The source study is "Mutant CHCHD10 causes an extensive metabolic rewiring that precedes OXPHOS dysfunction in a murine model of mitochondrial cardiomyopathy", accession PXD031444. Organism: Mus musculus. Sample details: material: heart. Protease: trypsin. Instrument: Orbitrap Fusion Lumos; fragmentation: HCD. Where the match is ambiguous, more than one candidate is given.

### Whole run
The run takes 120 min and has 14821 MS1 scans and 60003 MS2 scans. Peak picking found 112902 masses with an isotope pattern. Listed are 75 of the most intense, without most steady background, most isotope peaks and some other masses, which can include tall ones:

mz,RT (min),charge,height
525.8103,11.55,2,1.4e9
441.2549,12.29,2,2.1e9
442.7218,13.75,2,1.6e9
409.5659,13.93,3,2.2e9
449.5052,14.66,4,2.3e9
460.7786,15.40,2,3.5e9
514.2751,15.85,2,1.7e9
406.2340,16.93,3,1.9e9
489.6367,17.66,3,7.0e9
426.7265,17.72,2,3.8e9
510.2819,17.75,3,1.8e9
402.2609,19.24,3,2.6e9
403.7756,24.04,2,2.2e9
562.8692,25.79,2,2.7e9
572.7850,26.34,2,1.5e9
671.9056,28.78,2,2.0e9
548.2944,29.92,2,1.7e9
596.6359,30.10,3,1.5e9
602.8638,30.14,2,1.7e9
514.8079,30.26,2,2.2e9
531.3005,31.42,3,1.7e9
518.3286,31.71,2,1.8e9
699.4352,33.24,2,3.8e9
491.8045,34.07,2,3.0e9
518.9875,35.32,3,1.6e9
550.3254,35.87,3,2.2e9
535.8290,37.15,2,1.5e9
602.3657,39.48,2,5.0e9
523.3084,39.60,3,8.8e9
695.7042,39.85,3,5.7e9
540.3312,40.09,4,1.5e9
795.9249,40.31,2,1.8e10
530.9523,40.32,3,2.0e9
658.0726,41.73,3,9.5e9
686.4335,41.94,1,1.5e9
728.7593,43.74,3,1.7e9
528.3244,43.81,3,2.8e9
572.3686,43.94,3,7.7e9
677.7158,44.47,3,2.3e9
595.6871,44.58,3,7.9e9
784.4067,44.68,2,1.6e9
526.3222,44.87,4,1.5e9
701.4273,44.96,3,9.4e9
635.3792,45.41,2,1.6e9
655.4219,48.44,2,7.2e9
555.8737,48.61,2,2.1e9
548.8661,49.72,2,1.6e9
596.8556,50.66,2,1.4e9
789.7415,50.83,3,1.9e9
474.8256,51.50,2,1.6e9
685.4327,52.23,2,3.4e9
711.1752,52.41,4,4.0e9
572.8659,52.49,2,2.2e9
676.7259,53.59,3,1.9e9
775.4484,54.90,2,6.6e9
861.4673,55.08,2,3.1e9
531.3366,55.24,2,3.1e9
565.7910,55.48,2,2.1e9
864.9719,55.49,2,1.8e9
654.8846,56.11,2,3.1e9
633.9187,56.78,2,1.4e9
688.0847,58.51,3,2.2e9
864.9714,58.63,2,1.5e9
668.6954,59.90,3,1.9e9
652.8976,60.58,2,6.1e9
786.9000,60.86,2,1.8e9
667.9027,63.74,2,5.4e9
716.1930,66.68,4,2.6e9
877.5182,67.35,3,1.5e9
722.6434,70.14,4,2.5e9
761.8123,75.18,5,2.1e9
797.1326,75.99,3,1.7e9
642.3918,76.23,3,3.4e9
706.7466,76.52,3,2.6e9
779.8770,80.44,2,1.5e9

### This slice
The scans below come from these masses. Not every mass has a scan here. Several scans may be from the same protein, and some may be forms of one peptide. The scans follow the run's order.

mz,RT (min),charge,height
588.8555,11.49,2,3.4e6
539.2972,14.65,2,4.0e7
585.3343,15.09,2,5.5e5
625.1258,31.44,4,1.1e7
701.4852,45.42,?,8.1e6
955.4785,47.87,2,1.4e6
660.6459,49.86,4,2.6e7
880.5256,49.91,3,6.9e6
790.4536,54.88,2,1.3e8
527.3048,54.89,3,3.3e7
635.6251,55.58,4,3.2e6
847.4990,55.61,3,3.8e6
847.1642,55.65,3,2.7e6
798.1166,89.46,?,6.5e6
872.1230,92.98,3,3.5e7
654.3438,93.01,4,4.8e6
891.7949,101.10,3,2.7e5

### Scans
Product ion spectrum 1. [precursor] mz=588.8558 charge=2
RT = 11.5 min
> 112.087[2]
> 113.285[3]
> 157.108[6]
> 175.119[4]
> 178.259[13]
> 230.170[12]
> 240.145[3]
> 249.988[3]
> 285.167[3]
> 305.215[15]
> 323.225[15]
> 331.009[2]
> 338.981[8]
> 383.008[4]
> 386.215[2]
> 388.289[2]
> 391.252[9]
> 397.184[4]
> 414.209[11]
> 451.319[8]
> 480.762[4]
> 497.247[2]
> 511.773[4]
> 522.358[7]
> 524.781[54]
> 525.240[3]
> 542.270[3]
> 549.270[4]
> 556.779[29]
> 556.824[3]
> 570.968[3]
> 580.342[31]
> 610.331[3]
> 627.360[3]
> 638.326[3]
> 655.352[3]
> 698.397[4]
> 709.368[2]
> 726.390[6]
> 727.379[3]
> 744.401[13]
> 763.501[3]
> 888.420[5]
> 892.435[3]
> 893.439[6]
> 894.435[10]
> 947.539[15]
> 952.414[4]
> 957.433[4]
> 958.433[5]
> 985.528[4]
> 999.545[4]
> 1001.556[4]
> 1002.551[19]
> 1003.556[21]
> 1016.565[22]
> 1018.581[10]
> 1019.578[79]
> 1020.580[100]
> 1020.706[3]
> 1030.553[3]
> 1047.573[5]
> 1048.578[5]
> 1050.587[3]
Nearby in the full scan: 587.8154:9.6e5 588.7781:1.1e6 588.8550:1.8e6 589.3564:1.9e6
Annotated peaks:
* 451.319 = y1
* 522.358 = y2
* 763.501 = y4
* 285.167 = b2
* 414.209 = b3
* 542.270 = b4
* 655.352 = b5
* 726.390 = b6
* 397.184 = b3-17
* 525.240 = b4-17
* 638.326 = b5-17
* 709.368 = b6-17
* 386.215 = a3
* 627.360 = a5
* 698.397 = a6
* 580.342 = parent-17(2+)
* 112.087 = imm. R-17
* 305.215 = cleaved tag
Peptide: RQEQIAK(tmtpro)
Reliability: tentative, 55%

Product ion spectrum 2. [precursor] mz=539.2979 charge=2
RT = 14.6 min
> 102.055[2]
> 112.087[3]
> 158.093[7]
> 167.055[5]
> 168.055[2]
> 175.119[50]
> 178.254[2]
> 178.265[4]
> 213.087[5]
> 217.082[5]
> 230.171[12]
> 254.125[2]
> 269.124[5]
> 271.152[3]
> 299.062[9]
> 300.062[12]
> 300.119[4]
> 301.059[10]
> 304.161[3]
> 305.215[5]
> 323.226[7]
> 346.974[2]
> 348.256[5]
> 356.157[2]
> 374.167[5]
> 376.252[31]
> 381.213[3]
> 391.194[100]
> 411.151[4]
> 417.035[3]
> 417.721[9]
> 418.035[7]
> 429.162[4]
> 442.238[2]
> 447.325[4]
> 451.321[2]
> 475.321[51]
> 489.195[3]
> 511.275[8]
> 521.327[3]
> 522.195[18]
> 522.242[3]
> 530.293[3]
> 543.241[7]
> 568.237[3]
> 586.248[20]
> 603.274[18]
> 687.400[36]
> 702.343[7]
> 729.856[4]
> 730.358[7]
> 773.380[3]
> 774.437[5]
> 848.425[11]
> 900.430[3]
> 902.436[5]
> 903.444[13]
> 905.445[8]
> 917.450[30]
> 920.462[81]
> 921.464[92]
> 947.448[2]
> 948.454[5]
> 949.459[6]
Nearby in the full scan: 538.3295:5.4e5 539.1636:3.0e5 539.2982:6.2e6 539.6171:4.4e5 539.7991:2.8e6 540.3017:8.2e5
Annotated peaks:
* 175.119 = y1
* 304.161 = y2
* 391.194 = y3
* 603.274 = y5
* 702.343 = y6
* 376.252 = b1
* 475.321 = b2
* 687.400 = b4
* 774.437 = b5
* 158.093 = y1-17
* 374.167 = y3-17
* 489.195 = y4-17
* 586.248 = y5-17
* 348.256 = a1
* 447.325 = a2
* 530.293 = parent-18(2+)
* 213.087 = internal PD
* 217.082 = internal SE
* 300.119 = internal PDS
* 429.162 = internal PDSE
* 102.055 = imm. E
* 112.087 = imm. R-17
* 305.215 = cleaved tag
Peptide: (tmtpro)-AVPDSER
Reliability: fairly confident, 95%

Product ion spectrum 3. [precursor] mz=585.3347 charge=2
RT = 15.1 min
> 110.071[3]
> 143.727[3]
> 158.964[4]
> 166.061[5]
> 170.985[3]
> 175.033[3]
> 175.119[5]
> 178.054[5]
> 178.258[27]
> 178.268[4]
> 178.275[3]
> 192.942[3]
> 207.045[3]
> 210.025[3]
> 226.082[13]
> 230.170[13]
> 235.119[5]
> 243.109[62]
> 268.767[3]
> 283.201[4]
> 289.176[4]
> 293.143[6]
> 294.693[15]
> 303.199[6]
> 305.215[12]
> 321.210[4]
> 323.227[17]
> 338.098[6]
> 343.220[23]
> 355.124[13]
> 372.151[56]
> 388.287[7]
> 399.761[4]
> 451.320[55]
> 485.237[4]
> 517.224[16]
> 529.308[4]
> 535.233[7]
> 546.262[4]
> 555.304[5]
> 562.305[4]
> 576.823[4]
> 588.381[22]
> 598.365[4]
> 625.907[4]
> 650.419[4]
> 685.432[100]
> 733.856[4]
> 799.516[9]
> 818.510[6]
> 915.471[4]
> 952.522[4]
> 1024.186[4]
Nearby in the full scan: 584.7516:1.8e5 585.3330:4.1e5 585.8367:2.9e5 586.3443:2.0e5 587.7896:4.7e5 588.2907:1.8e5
Annotated peaks:
* 451.320 = y1
* 588.381 = y2
* 685.432 = y3
* 399.761 = y4(2+)
* 243.109 = b2
* 372.151 = b3
* 485.237 = b4
* 226.082 = b2-17
* 355.124 = b3-17
* 576.823 = parent-17(2+)
* 235.119 = internal PH
* 110.071 = imm. H
* 305.215 = cleaved tag
Peptide: NQEIPHK(tmtpro)
Reliability: confident, 98%

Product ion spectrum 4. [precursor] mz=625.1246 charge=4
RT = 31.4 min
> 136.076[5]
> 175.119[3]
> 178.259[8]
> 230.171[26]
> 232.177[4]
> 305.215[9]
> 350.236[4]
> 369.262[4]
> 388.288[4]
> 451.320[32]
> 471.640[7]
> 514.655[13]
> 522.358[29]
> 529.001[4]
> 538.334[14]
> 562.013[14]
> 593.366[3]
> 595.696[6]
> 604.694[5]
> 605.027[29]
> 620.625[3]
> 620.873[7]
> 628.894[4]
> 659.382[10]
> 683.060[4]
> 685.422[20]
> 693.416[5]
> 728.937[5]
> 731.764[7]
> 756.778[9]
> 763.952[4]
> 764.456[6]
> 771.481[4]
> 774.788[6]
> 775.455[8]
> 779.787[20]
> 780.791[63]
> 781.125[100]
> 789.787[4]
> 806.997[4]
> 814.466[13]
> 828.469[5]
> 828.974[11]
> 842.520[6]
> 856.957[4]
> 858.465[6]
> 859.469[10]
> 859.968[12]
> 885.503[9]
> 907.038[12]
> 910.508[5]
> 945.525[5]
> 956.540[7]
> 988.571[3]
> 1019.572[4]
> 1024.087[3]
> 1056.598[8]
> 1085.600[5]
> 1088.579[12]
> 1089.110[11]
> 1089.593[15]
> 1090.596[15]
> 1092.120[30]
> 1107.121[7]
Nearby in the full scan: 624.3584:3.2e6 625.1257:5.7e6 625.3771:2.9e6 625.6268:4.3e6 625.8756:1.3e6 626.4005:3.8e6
Annotated peaks:
* 451.320 = y1
* 522.358 = y2
* 685.422 = y3
* 814.466 = y4
* 885.503 = y5
* 956.540 = y6
* 369.262 = b1(2+)
* 471.640 = b4(3+)
* 771.481 = b5(2+)
* 514.655 = b5(3+)
* 806.997 = b6(2+)
* 538.334 = b6(3+)
* 842.520 = b7(2+)
* 562.013 = b7(3+)
* 907.038 = b8(2+)
* 605.027 = b8(3+)
* 988.571 = b9(2+)
* 659.382 = b9(3+)
* 1024.087 = b10(2+)
* 683.060 = b10(3+)
* 620.625 = parent-18(4+)
* 620.873 = parent-17(4+)
* 136.076 = imm. Y
* 305.215 = cleaved tag
Peptide: (tmtpro)-K(tmtpro)NK(tmtpro)EEAAEYAK(tmtpro)
Reliability: confident, 99%

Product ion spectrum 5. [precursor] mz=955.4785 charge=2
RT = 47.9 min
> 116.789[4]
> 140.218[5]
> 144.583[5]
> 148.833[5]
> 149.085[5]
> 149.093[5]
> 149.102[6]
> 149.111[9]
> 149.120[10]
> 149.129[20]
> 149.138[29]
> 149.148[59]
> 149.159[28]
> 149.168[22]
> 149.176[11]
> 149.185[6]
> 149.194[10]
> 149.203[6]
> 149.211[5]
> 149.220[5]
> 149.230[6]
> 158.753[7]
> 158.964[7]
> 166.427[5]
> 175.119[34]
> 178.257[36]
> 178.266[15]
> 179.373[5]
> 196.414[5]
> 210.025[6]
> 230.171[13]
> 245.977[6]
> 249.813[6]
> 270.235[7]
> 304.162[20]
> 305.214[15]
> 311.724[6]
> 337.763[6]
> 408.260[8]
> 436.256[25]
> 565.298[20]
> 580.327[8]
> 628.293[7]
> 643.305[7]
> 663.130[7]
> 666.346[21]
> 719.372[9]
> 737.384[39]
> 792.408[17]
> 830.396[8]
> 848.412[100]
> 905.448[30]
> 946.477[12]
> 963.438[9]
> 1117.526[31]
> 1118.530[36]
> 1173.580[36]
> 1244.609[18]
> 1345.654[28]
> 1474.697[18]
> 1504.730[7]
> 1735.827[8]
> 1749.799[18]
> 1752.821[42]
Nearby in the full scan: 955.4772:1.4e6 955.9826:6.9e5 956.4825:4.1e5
Annotated peaks:
* 175.119 = y1
* 304.162 = y2
* 848.412 = y7
* 963.438 = y8
* 1173.580 = y10
* 1244.609 = y11
* 1345.654 = y12
* 1474.697 = y13
* 436.256 = b1
* 565.298 = b2
* 666.346 = b3
* 737.384 = b4
* 1735.827 = b13
* 643.305 = y5-17
* 830.396 = y7-18
* 719.372 = b4-18
* 408.260 = a1
* 946.477 = parent-18(2+)
* 628.293 = internal PIDTSN
* 305.214 = cleaved tag
Peptide: (tmtpro)-METAPIDTSNIEER
Reliability: confident, 99%
Looks chimeric with: (tmtpro)-STSPDPDWSSQLER, charge 2, m/z 954.97; its peaks: b3 580.327, b5 792.408, y7 905.448, y9 1117.526

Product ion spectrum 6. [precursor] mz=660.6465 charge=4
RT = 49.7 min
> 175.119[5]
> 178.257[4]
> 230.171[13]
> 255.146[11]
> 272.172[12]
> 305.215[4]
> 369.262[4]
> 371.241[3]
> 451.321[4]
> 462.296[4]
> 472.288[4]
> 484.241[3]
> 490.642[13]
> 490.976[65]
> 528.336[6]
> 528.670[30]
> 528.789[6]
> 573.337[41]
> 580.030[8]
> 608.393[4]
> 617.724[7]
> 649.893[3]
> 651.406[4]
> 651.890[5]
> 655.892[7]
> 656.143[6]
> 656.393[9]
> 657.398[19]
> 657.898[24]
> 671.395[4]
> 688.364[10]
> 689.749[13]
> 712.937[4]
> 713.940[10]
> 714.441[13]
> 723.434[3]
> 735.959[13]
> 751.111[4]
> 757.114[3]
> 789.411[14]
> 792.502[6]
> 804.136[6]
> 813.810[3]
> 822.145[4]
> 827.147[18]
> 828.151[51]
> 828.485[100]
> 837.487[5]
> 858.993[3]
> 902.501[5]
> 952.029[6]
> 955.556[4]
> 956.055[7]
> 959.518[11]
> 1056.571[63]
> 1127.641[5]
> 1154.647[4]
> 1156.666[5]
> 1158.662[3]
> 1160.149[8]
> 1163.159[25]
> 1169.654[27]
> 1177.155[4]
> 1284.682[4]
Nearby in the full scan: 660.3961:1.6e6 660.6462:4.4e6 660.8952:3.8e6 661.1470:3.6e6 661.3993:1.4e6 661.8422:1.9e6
Annotated peaks:
* 175.119 = y1
* 272.172 = y2
* 371.241 = y3
* 472.288 = y4
* 573.337 = y5
* 688.364 = y6
* 789.411 = y7
* 902.501 = y8
* 959.518 = y9
* 1056.571 = y10
* 528.789 = y10(2+)
* 1169.654 = y11
* 1284.682 = y12
* 858.993 = y13(2+)
* 952.029 = y15(2+)
* 369.262 = b1(2+)
* 462.296 = b3(2+)
* 735.959 = b5(2+)
* 490.976 = b5(3+)
* 792.502 = b6(2+)
* 528.670 = b6(3+)
* 580.030 = b8(3+)
* 617.724 = b9(3+)
* 651.406 = b10(3+)
* 689.749 = b11(3+)
* 723.434 = b12(3+)
* 757.114 = b13(3+)
* 255.146 = y2-17
* 656.143 = parent-18(4+)
* 656.393 = parent-17(4+)
* 484.241 = internal PGLTD
* 305.215 = cleaved tag
Peptide: (tmtpro)-K(tmtpro)GEK(tmtpro)DIPGLTDTTVPR
Reliability: confident, 99%

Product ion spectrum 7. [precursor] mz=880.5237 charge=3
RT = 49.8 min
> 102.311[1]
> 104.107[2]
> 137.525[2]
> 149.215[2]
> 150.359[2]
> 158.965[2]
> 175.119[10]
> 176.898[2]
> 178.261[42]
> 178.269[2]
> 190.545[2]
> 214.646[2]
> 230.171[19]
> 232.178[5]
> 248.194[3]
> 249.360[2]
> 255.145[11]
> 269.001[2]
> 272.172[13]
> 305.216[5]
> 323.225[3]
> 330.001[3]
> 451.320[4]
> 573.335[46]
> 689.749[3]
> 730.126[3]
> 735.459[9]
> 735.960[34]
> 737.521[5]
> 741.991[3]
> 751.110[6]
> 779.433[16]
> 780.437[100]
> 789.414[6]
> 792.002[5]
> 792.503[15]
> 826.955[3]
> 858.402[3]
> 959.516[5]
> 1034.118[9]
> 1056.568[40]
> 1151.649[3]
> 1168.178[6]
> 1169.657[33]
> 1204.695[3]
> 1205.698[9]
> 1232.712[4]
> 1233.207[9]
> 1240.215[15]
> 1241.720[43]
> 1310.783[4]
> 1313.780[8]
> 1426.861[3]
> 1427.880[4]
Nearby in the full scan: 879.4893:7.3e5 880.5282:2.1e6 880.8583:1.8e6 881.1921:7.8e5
Same neutral mass as scan 6, in a different charge state and at about the same time. Recurring here: scan 6's b6(2+), y1, y2, y5, y7, y9, y10 and y11.
Annotated peaks:
* 175.119 = y1
* 272.172 = y2
* 573.335 = y5
* 789.414 = y7
* 959.516 = y9
* 1056.568 = y10
* 1169.657 = y11
* 737.521 = b1
* 735.960 = b5(2+)
* 792.503 = b6(2+)
* 1034.118 = b11(2+)
* 255.145 = y2-17
* 1151.649 = y11-18
* 305.216 = cleaved tag
Peptide: (tmtpro)-K(tmtpro)GEK(tmtpro)DIPGLTDTTVPR
Reliability: confident, 99%

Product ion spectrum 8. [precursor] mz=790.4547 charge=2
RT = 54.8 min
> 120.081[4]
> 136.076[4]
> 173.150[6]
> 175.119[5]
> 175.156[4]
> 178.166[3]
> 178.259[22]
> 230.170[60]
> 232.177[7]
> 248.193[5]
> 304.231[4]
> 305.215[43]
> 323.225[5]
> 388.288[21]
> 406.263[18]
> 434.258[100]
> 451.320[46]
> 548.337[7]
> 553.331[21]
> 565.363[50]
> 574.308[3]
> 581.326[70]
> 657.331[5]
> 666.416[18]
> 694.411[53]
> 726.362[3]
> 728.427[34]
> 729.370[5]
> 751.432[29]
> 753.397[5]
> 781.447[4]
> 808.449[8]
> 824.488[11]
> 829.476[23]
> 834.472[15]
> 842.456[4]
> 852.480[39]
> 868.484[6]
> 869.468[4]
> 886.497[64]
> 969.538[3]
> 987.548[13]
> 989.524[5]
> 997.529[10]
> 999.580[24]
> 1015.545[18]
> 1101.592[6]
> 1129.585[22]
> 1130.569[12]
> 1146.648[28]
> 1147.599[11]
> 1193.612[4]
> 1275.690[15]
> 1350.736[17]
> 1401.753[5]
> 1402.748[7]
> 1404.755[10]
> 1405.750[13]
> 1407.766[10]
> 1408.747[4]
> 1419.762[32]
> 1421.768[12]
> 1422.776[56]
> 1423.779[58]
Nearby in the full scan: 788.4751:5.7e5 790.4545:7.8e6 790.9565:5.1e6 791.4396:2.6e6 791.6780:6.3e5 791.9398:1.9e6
Annotated peaks:
* 451.320 = y1
* 565.363 = y2
* 728.427 = y3
* 829.476 = y4
* 886.497 = y5
* 999.580 = y6
* 1146.648 = y7
* 434.258 = b1
* 581.326 = b2
* 694.411 = b3
* 751.432 = b4
* 852.480 = b5
* 1015.545 = b6
* 1129.585 = b7
* 548.337 = y2-17
* 868.484 = y5-18
* 869.468 = y5-17
* 834.472 = b5-18
* 997.529 = b6-18
* 406.263 = a1
* 553.331 = a2
* 666.416 = a3
* 824.488 = a5
* 987.548 = a6
* 1101.592 = a7
* 781.447 = parent-18(2+)
* 120.081 = imm. F
* 136.076 = imm. Y
* 305.215 = cleaved tag
Peptide: (tmtpro)-EFLGTYNK(tmtpro)
Reliability: confident, 99%

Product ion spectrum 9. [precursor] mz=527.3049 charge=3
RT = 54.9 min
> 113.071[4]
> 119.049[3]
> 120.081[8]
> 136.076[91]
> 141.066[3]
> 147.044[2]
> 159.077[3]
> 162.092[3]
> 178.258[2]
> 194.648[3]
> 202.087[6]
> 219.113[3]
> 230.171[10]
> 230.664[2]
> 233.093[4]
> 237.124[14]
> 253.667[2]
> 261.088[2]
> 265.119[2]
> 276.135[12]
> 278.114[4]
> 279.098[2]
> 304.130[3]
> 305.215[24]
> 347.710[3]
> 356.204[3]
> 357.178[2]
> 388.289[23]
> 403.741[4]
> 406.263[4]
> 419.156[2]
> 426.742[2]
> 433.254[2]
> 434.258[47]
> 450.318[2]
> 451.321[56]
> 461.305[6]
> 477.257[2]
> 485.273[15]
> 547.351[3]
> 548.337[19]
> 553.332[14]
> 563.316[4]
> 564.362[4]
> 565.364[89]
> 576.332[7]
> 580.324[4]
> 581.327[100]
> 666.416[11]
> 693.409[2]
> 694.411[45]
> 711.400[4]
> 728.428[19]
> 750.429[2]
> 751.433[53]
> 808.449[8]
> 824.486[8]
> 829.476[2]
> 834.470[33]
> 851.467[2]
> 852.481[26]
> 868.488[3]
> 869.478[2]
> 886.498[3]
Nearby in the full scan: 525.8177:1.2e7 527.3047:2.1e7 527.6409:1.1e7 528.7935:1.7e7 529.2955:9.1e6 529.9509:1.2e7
The same neutral mass as scan 8, at another charge and at about the same time. Shared peaks include that scan's b3, b4, b5, y1, y2, y3, y4 and y5.
Annotated peaks:
* 451.321 = y1
* 565.364 = y2
* 728.428 = y3
* 829.476 = y4
* 886.498 = y5
* 434.258 = b1
* 581.327 = b2
* 694.411 = b3
* 751.433 = b4
* 852.481 = b5
* 547.351 = y2-18
* 548.337 = y2-17
* 711.400 = y3-17
* 356.204 = y3-17(2+)
* 868.488 = y5-18
* 869.478 = y5-17
* 563.316 = b2-18
* 834.470 = b5-18
* 406.263 = a1
* 553.332 = a2
* 666.416 = a3
* 824.486 = a5
* 141.066 = internal GT-18
* 159.077 = internal GT
* 237.124 = internal TY-28
* 265.119 = internal TY
* 278.114 = internal YN
* 120.081 = imm. F
* 136.076 = imm. Y
* 305.215 = cleaved tag
Peptide: (tmtpro)-EFLGTYNK(tmtpro)
Reliability: confident, 99%

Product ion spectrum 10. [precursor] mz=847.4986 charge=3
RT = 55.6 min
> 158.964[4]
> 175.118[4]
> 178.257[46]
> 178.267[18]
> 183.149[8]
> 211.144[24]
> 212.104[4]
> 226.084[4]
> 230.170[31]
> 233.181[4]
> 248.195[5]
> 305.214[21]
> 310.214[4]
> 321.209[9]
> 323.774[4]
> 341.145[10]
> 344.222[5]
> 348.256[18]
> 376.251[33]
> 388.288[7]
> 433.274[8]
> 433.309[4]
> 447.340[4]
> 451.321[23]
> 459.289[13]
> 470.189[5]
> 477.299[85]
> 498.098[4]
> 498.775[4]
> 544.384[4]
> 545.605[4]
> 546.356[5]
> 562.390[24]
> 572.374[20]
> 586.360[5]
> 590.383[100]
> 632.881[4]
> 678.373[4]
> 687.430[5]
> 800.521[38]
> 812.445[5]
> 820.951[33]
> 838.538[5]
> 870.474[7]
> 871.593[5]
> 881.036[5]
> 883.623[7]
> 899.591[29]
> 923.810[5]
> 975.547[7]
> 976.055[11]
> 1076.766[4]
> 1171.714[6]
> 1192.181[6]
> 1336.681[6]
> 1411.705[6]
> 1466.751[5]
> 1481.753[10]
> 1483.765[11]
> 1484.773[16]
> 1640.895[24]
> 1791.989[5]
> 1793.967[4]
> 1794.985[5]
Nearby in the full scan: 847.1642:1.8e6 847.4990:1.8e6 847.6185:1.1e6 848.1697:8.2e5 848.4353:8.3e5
Annotated peaks:
* 451.321 = y1
* 883.623 = y2
* 1171.714 = y4
* 586.360 = y4(2+)
* 1640.895 = y8
* 820.951 = y8(2+)
* 975.547 = y11(2+)
* 376.251 = b1
* 477.299 = b2
* 590.383 = b3
* 687.430 = b4
* 800.521 = b5
* 899.591 = b6
* 433.309 = y1-18
* 459.289 = b2-18
* 572.374 = b3-18
* 348.256 = a1
* 562.390 = a3
* 871.593 = a6
* 183.149 = internal IP-28
* 211.144 = internal IP
* 212.104 = internal PN
* 310.214 = internal PLV
* 341.145 = internal PNE
* 470.189 = internal PNEE
* 305.214 = cleaved tag
* 976.055 = y11(2+) M+1
Peptide: (tmtpro)-ATIPLVPNEEC(cam)QK(tmtpro)K(tmtpro) via the M+1 peak
Reliability: confident, 99%

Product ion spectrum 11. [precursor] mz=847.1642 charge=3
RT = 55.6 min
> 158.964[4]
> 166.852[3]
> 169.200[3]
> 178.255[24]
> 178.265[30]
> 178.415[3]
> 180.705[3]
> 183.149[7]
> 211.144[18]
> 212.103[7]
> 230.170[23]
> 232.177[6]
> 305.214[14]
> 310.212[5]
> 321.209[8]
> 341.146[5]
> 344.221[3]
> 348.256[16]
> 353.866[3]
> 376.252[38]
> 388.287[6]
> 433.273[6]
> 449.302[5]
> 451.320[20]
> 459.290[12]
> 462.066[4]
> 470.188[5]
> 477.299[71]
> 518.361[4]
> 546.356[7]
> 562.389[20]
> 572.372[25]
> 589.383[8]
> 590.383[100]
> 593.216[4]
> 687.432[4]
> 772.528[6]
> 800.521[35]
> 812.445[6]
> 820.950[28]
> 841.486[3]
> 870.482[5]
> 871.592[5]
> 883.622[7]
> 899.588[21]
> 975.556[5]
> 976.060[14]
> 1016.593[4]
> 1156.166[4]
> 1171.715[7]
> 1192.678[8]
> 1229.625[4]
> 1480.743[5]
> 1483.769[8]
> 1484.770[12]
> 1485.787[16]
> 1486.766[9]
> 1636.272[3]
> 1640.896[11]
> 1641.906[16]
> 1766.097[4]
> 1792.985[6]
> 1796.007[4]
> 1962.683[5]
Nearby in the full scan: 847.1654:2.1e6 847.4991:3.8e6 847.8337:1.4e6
Annotated peaks:
* 451.320 = y1
* 883.622 = y2
* 1171.715 = y4
* 1640.896 = y8
* 820.950 = y8(2+)
* 870.482 = y9(2+)
* 975.556 = y11(2+)
* 376.252 = b1
* 477.299 = b2
* 590.383 = b3
* 687.432 = b4
* 800.521 = b5
* 899.588 = b6
* 812.445 = y8-17(2+)
* 459.290 = b2-18
* 572.372 = b3-18
* 348.256 = a1
* 449.302 = a2
* 562.389 = a3
* 772.528 = a5
* 871.592 = a6
* 841.486 = parent-17(3+)
* 183.149 = internal IP-28
* 211.144 = internal IP
* 212.103 = internal PN
* 310.212 = internal PLV
* 341.146 = internal PNE
* 470.188 = internal PNEE
* 305.214 = cleaved tag
* 1641.906 = y8 M+1
Peptide: (tmtpro)-ATIPLVPNEEC(cam)QK(tmtpro)K(tmtpro)
Reliability: confident, 99%

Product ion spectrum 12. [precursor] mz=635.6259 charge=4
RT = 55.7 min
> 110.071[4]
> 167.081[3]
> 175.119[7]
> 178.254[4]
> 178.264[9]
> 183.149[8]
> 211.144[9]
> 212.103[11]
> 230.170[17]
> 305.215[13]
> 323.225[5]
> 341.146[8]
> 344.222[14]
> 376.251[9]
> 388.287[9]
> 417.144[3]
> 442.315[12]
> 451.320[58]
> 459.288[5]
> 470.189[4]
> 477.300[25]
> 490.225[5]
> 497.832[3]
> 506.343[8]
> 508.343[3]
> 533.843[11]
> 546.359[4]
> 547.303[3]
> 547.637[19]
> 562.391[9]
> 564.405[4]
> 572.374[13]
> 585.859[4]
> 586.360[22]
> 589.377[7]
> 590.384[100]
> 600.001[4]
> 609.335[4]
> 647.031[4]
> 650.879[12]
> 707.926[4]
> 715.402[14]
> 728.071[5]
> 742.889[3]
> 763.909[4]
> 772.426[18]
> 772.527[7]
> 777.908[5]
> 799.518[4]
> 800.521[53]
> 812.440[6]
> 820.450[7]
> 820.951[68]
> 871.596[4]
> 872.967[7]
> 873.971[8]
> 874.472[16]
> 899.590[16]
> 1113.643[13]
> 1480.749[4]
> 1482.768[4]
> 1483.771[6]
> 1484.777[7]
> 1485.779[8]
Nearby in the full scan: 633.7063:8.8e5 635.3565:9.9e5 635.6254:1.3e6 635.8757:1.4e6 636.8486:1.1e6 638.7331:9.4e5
The same neutral mass as scan 11, in a different charge state and at about the same time. Recurring here: scan 11's b1, b2, b3, b5, b6, y1 and y8(2+).
Annotated peaks:
* 451.320 = y1
* 442.315 = y2(2+)
* 506.343 = y3(2+)
* 586.360 = y4(2+)
* 650.879 = y5(2+)
* 715.402 = y6(2+)
* 772.426 = y7(2+)
* 820.951 = y8(2+)
* 547.637 = y8(3+)
* 376.251 = b1
* 477.300 = b2
* 590.384 = b3
* 800.521 = b5
* 899.590 = b6
* 497.832 = y3-17(2+)
* 763.909 = y7-17(2+)
* 812.440 = y8-17(2+)
* 459.288 = b2-18
* 572.374 = b3-18
* 562.391 = a3
* 772.527 = a5
* 871.596 = a6
* 183.149 = internal IP-28
* 211.144 = internal IP
* 212.103 = internal PN
* 341.146 = internal PNE
* 470.189 = internal PNEE
* 305.215 = cleaved tag
Peptide: (tmtpro)-ATIPLVPNEEC(cam)QK(tmtpro)K(tmtpro)
Reliability: confident, 99%

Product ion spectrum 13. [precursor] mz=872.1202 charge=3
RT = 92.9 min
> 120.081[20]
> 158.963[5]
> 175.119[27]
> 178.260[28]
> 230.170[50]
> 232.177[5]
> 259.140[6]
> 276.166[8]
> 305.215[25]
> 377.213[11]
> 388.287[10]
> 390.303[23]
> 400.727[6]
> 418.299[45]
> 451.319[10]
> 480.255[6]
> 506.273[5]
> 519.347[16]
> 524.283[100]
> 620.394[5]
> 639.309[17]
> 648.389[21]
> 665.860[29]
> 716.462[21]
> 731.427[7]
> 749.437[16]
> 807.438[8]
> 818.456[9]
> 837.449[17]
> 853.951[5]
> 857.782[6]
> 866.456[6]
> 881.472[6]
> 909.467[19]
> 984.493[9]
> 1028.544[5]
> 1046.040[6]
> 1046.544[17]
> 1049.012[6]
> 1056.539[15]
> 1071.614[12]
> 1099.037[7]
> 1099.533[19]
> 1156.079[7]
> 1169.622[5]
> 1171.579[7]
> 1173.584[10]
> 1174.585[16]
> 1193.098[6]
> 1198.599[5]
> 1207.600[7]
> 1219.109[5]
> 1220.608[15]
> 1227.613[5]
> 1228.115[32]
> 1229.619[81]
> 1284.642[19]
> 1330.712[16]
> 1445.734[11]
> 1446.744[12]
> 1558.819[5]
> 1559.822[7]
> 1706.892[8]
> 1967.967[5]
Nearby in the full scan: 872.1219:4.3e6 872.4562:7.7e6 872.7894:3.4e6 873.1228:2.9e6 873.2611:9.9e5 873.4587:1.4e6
Annotated peaks:
* 175.119 = y1
* 276.166 = y2
* 377.213 = y3
* 524.283 = y4
* 639.309 = y5
* 1071.614 = y6
* 1330.712 = y8
* 665.860 = y8(2+)
* 1445.734 = y9
* 1558.819 = y10
* 1099.037 = y15(2+)
* 418.299 = b1
* 519.347 = b2
* 648.389 = b3
* 749.437 = b4
* 909.467 = b5
* 1056.539 = b6
* 1169.622 = b7
* 1284.642 = b8
* 1046.040 = b12(2+)
* 259.140 = y2-17
* 506.273 = y4-18
* 731.427 = b4-18
* 390.303 = a1
* 620.394 = a3
* 881.472 = a5
* 1028.544 = a6
* 807.438 = internal DC(cam)VK(tmtpro)
* 120.081 = imm. F
* 305.215 = cleaved tag
* 1446.744 = y9 M+1
* 1559.822 = y10 M+1
Peptide: (tmtpro)-LTETC(cam)FLDC(cam)VK(tmtpro)DFTTR
Reliability: confident, 99%

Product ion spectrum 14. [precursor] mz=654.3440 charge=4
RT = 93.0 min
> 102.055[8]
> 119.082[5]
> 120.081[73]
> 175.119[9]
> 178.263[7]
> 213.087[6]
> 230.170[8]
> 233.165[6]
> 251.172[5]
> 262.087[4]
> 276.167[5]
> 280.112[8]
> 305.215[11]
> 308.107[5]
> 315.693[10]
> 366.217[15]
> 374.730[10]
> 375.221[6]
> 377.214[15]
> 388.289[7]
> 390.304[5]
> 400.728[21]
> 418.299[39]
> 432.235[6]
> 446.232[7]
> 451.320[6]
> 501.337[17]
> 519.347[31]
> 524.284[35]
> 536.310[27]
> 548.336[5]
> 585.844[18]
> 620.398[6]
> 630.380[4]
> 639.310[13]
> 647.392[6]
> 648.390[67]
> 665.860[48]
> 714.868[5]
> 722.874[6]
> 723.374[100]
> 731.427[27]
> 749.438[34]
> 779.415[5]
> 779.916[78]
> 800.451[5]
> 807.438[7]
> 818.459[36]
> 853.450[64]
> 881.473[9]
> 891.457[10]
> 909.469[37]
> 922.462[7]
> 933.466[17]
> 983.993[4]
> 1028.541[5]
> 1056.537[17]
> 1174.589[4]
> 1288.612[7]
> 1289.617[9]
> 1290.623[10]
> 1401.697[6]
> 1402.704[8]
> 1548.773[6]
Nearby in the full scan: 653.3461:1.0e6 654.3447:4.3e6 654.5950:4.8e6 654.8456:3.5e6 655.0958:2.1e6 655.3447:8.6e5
Same neutral mass as scan 13, at another charge and at about the same time. Shared peaks include that scan's b5, b6, y1, y2, y3, y4, y5 and y8(2+).
Annotated peaks:
* 175.119 = y1
* 276.167 = y2
* 377.214 = y3
* 524.284 = y4
* 639.310 = y5
* 536.310 = y6(2+)
* 585.844 = y7(2+)
* 665.860 = y8(2+)
* 723.374 = y9(2+)
* 779.916 = y10(2+)
* 853.450 = y11(2+)
* 933.466 = y12(2+)
* 983.993 = y13(2+)
* 418.299 = b1
* 519.347 = b2
* 648.390 = b3
* 749.438 = b4
* 909.469 = b5
* 1056.537 = b6
* 501.337 = b2-18
* 630.380 = b3-18
* 731.427 = b4-18
* 891.457 = b5-18
* 390.304 = a1
* 620.398 = a3
* 881.473 = a5
* 1028.541 = a6
* 262.087 = internal TC(cam)
* 280.112 = internal C(cam)F-28
* 308.107 = internal C(cam)F
* 548.336 = internal K(tmtpro)D
* 807.438 = internal DC(cam)VK(tmtpro)
* 102.055 = imm. E
* 120.081 = imm. F
* 305.215 = cleaved tag
Peptide: (tmtpro)-LTETC(cam)FLDC(cam)VK(tmtpro)DFTTR
Reliability: confident, 99%

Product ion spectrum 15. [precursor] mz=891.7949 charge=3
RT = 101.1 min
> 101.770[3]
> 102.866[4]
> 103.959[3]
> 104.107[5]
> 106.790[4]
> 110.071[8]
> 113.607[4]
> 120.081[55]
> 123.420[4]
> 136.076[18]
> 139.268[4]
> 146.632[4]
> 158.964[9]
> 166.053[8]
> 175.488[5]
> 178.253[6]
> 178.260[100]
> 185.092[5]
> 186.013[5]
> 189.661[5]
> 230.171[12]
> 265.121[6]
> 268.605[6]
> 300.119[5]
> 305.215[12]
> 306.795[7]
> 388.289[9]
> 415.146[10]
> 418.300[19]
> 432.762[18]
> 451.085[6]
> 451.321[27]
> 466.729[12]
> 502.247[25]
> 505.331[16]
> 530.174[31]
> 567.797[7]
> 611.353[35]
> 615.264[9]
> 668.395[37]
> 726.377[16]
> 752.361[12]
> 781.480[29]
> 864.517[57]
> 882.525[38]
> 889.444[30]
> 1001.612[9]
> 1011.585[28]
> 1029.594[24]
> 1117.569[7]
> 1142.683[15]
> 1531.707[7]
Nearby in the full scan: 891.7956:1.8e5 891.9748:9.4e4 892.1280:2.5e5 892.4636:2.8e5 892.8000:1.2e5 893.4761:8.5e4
Annotated peaks:
* 451.321 = y1
* 611.353 = y2
* 726.377 = y3
* 889.444 = y4
* 1531.707 = y10
* 418.300 = b1
* 505.331 = b2
* 668.395 = b3
* 781.480 = b4
* 882.525 = b5
* 1029.594 = b6
* 1142.683 = b7
* 864.517 = b5-18
* 1011.585 = b6-18
* 185.092 = internal PS
* 300.119 = internal PSD
* 415.146 = internal PSDD
* 530.174 = internal PSDDD
* 120.081 = imm. F
* 136.076 = imm. Y
* 305.215 = cleaved tag
Peptide: (tmtpro)-LSYLTFIPSDDDIYDC(cam)K(tmtpro)
Reliability: confident, 99%

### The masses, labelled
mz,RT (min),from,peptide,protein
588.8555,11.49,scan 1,RQEQIAK(tmtpro) (uncertain),"Rps6, if the peptide is right"
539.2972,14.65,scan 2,(tmtpro)-AVPDSER,Ppp6c
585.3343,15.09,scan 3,NQEIPHK(tmtpro),Ppp6c
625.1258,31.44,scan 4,(tmtpro)-K(tmtpro)NK(tmtpro)EEAAEYAK(tmtpro),Rps6
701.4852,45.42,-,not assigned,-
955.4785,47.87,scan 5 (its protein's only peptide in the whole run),(tmtpro)-METAPIDTSNIEER,Exosc9 (rests on one peptide)
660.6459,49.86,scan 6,(tmtpro)-K(tmtpro)GEK(tmtpro)DIPGLTDTTVPR,Rps6
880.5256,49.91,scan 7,(tmtpro)-K(tmtpro)GEK(tmtpro)DIPGLTDTTVPR,Rps6
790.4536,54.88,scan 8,(tmtpro)-EFLGTYNK(tmtpro),Timm9
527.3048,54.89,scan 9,(tmtpro)-EFLGTYNK(tmtpro),Timm9
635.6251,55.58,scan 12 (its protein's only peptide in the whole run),(tmtpro)-ATIPLVPNEEC(cam)QK(tmtpro)K(tmtpro),Klkb1 (rests on one peptide)
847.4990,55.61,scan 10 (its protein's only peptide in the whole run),(tmtpro)-ATIPLVPNEEC(cam)QK(tmtpro)K(tmtpro) via the M+1 peak,Klkb1 (rests on one peptide)
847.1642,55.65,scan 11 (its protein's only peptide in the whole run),(tmtpro)-ATIPLVPNEEC(cam)QK(tmtpro)K(tmtpro),Klkb1 (rests on one peptide)
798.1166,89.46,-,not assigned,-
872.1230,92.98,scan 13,(tmtpro)-LTETC(cam)FLDC(cam)VK(tmtpro)DFTTR,Timm9
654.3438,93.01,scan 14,(tmtpro)-LTETC(cam)FLDC(cam)VK(tmtpro)DFTTR,Timm9
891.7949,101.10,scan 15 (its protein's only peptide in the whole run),(tmtpro)-LSYLTFIPSDDDIYDC(cam)K(tmtpro),H2-Aa (or a close relative) (rests on one peptide)

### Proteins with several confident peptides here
- Scans 2 and 3: 2 peptides of Serine/threonine-protein phosphatase 6 catalytic subunit (Ppp6c, Q9CQR6). These scans cover residues 182-188 and 287-293 of its 305 residues.
- Scans 4, 6 and 7: 2 peptides of Small ribosomal subunit protein eS6 (Rps6, P62754). These scans cover residues 116-131 and 201-211 of its 249 residues. Scan 1 may belong here too.
- Scans 8, 9, 13 and 14: 2 peptides of Mitochondrial import inner membrane translocase subunit Tim9 (Timm9, Q9WV98). These scans cover residues 16-39 of its 89 residues.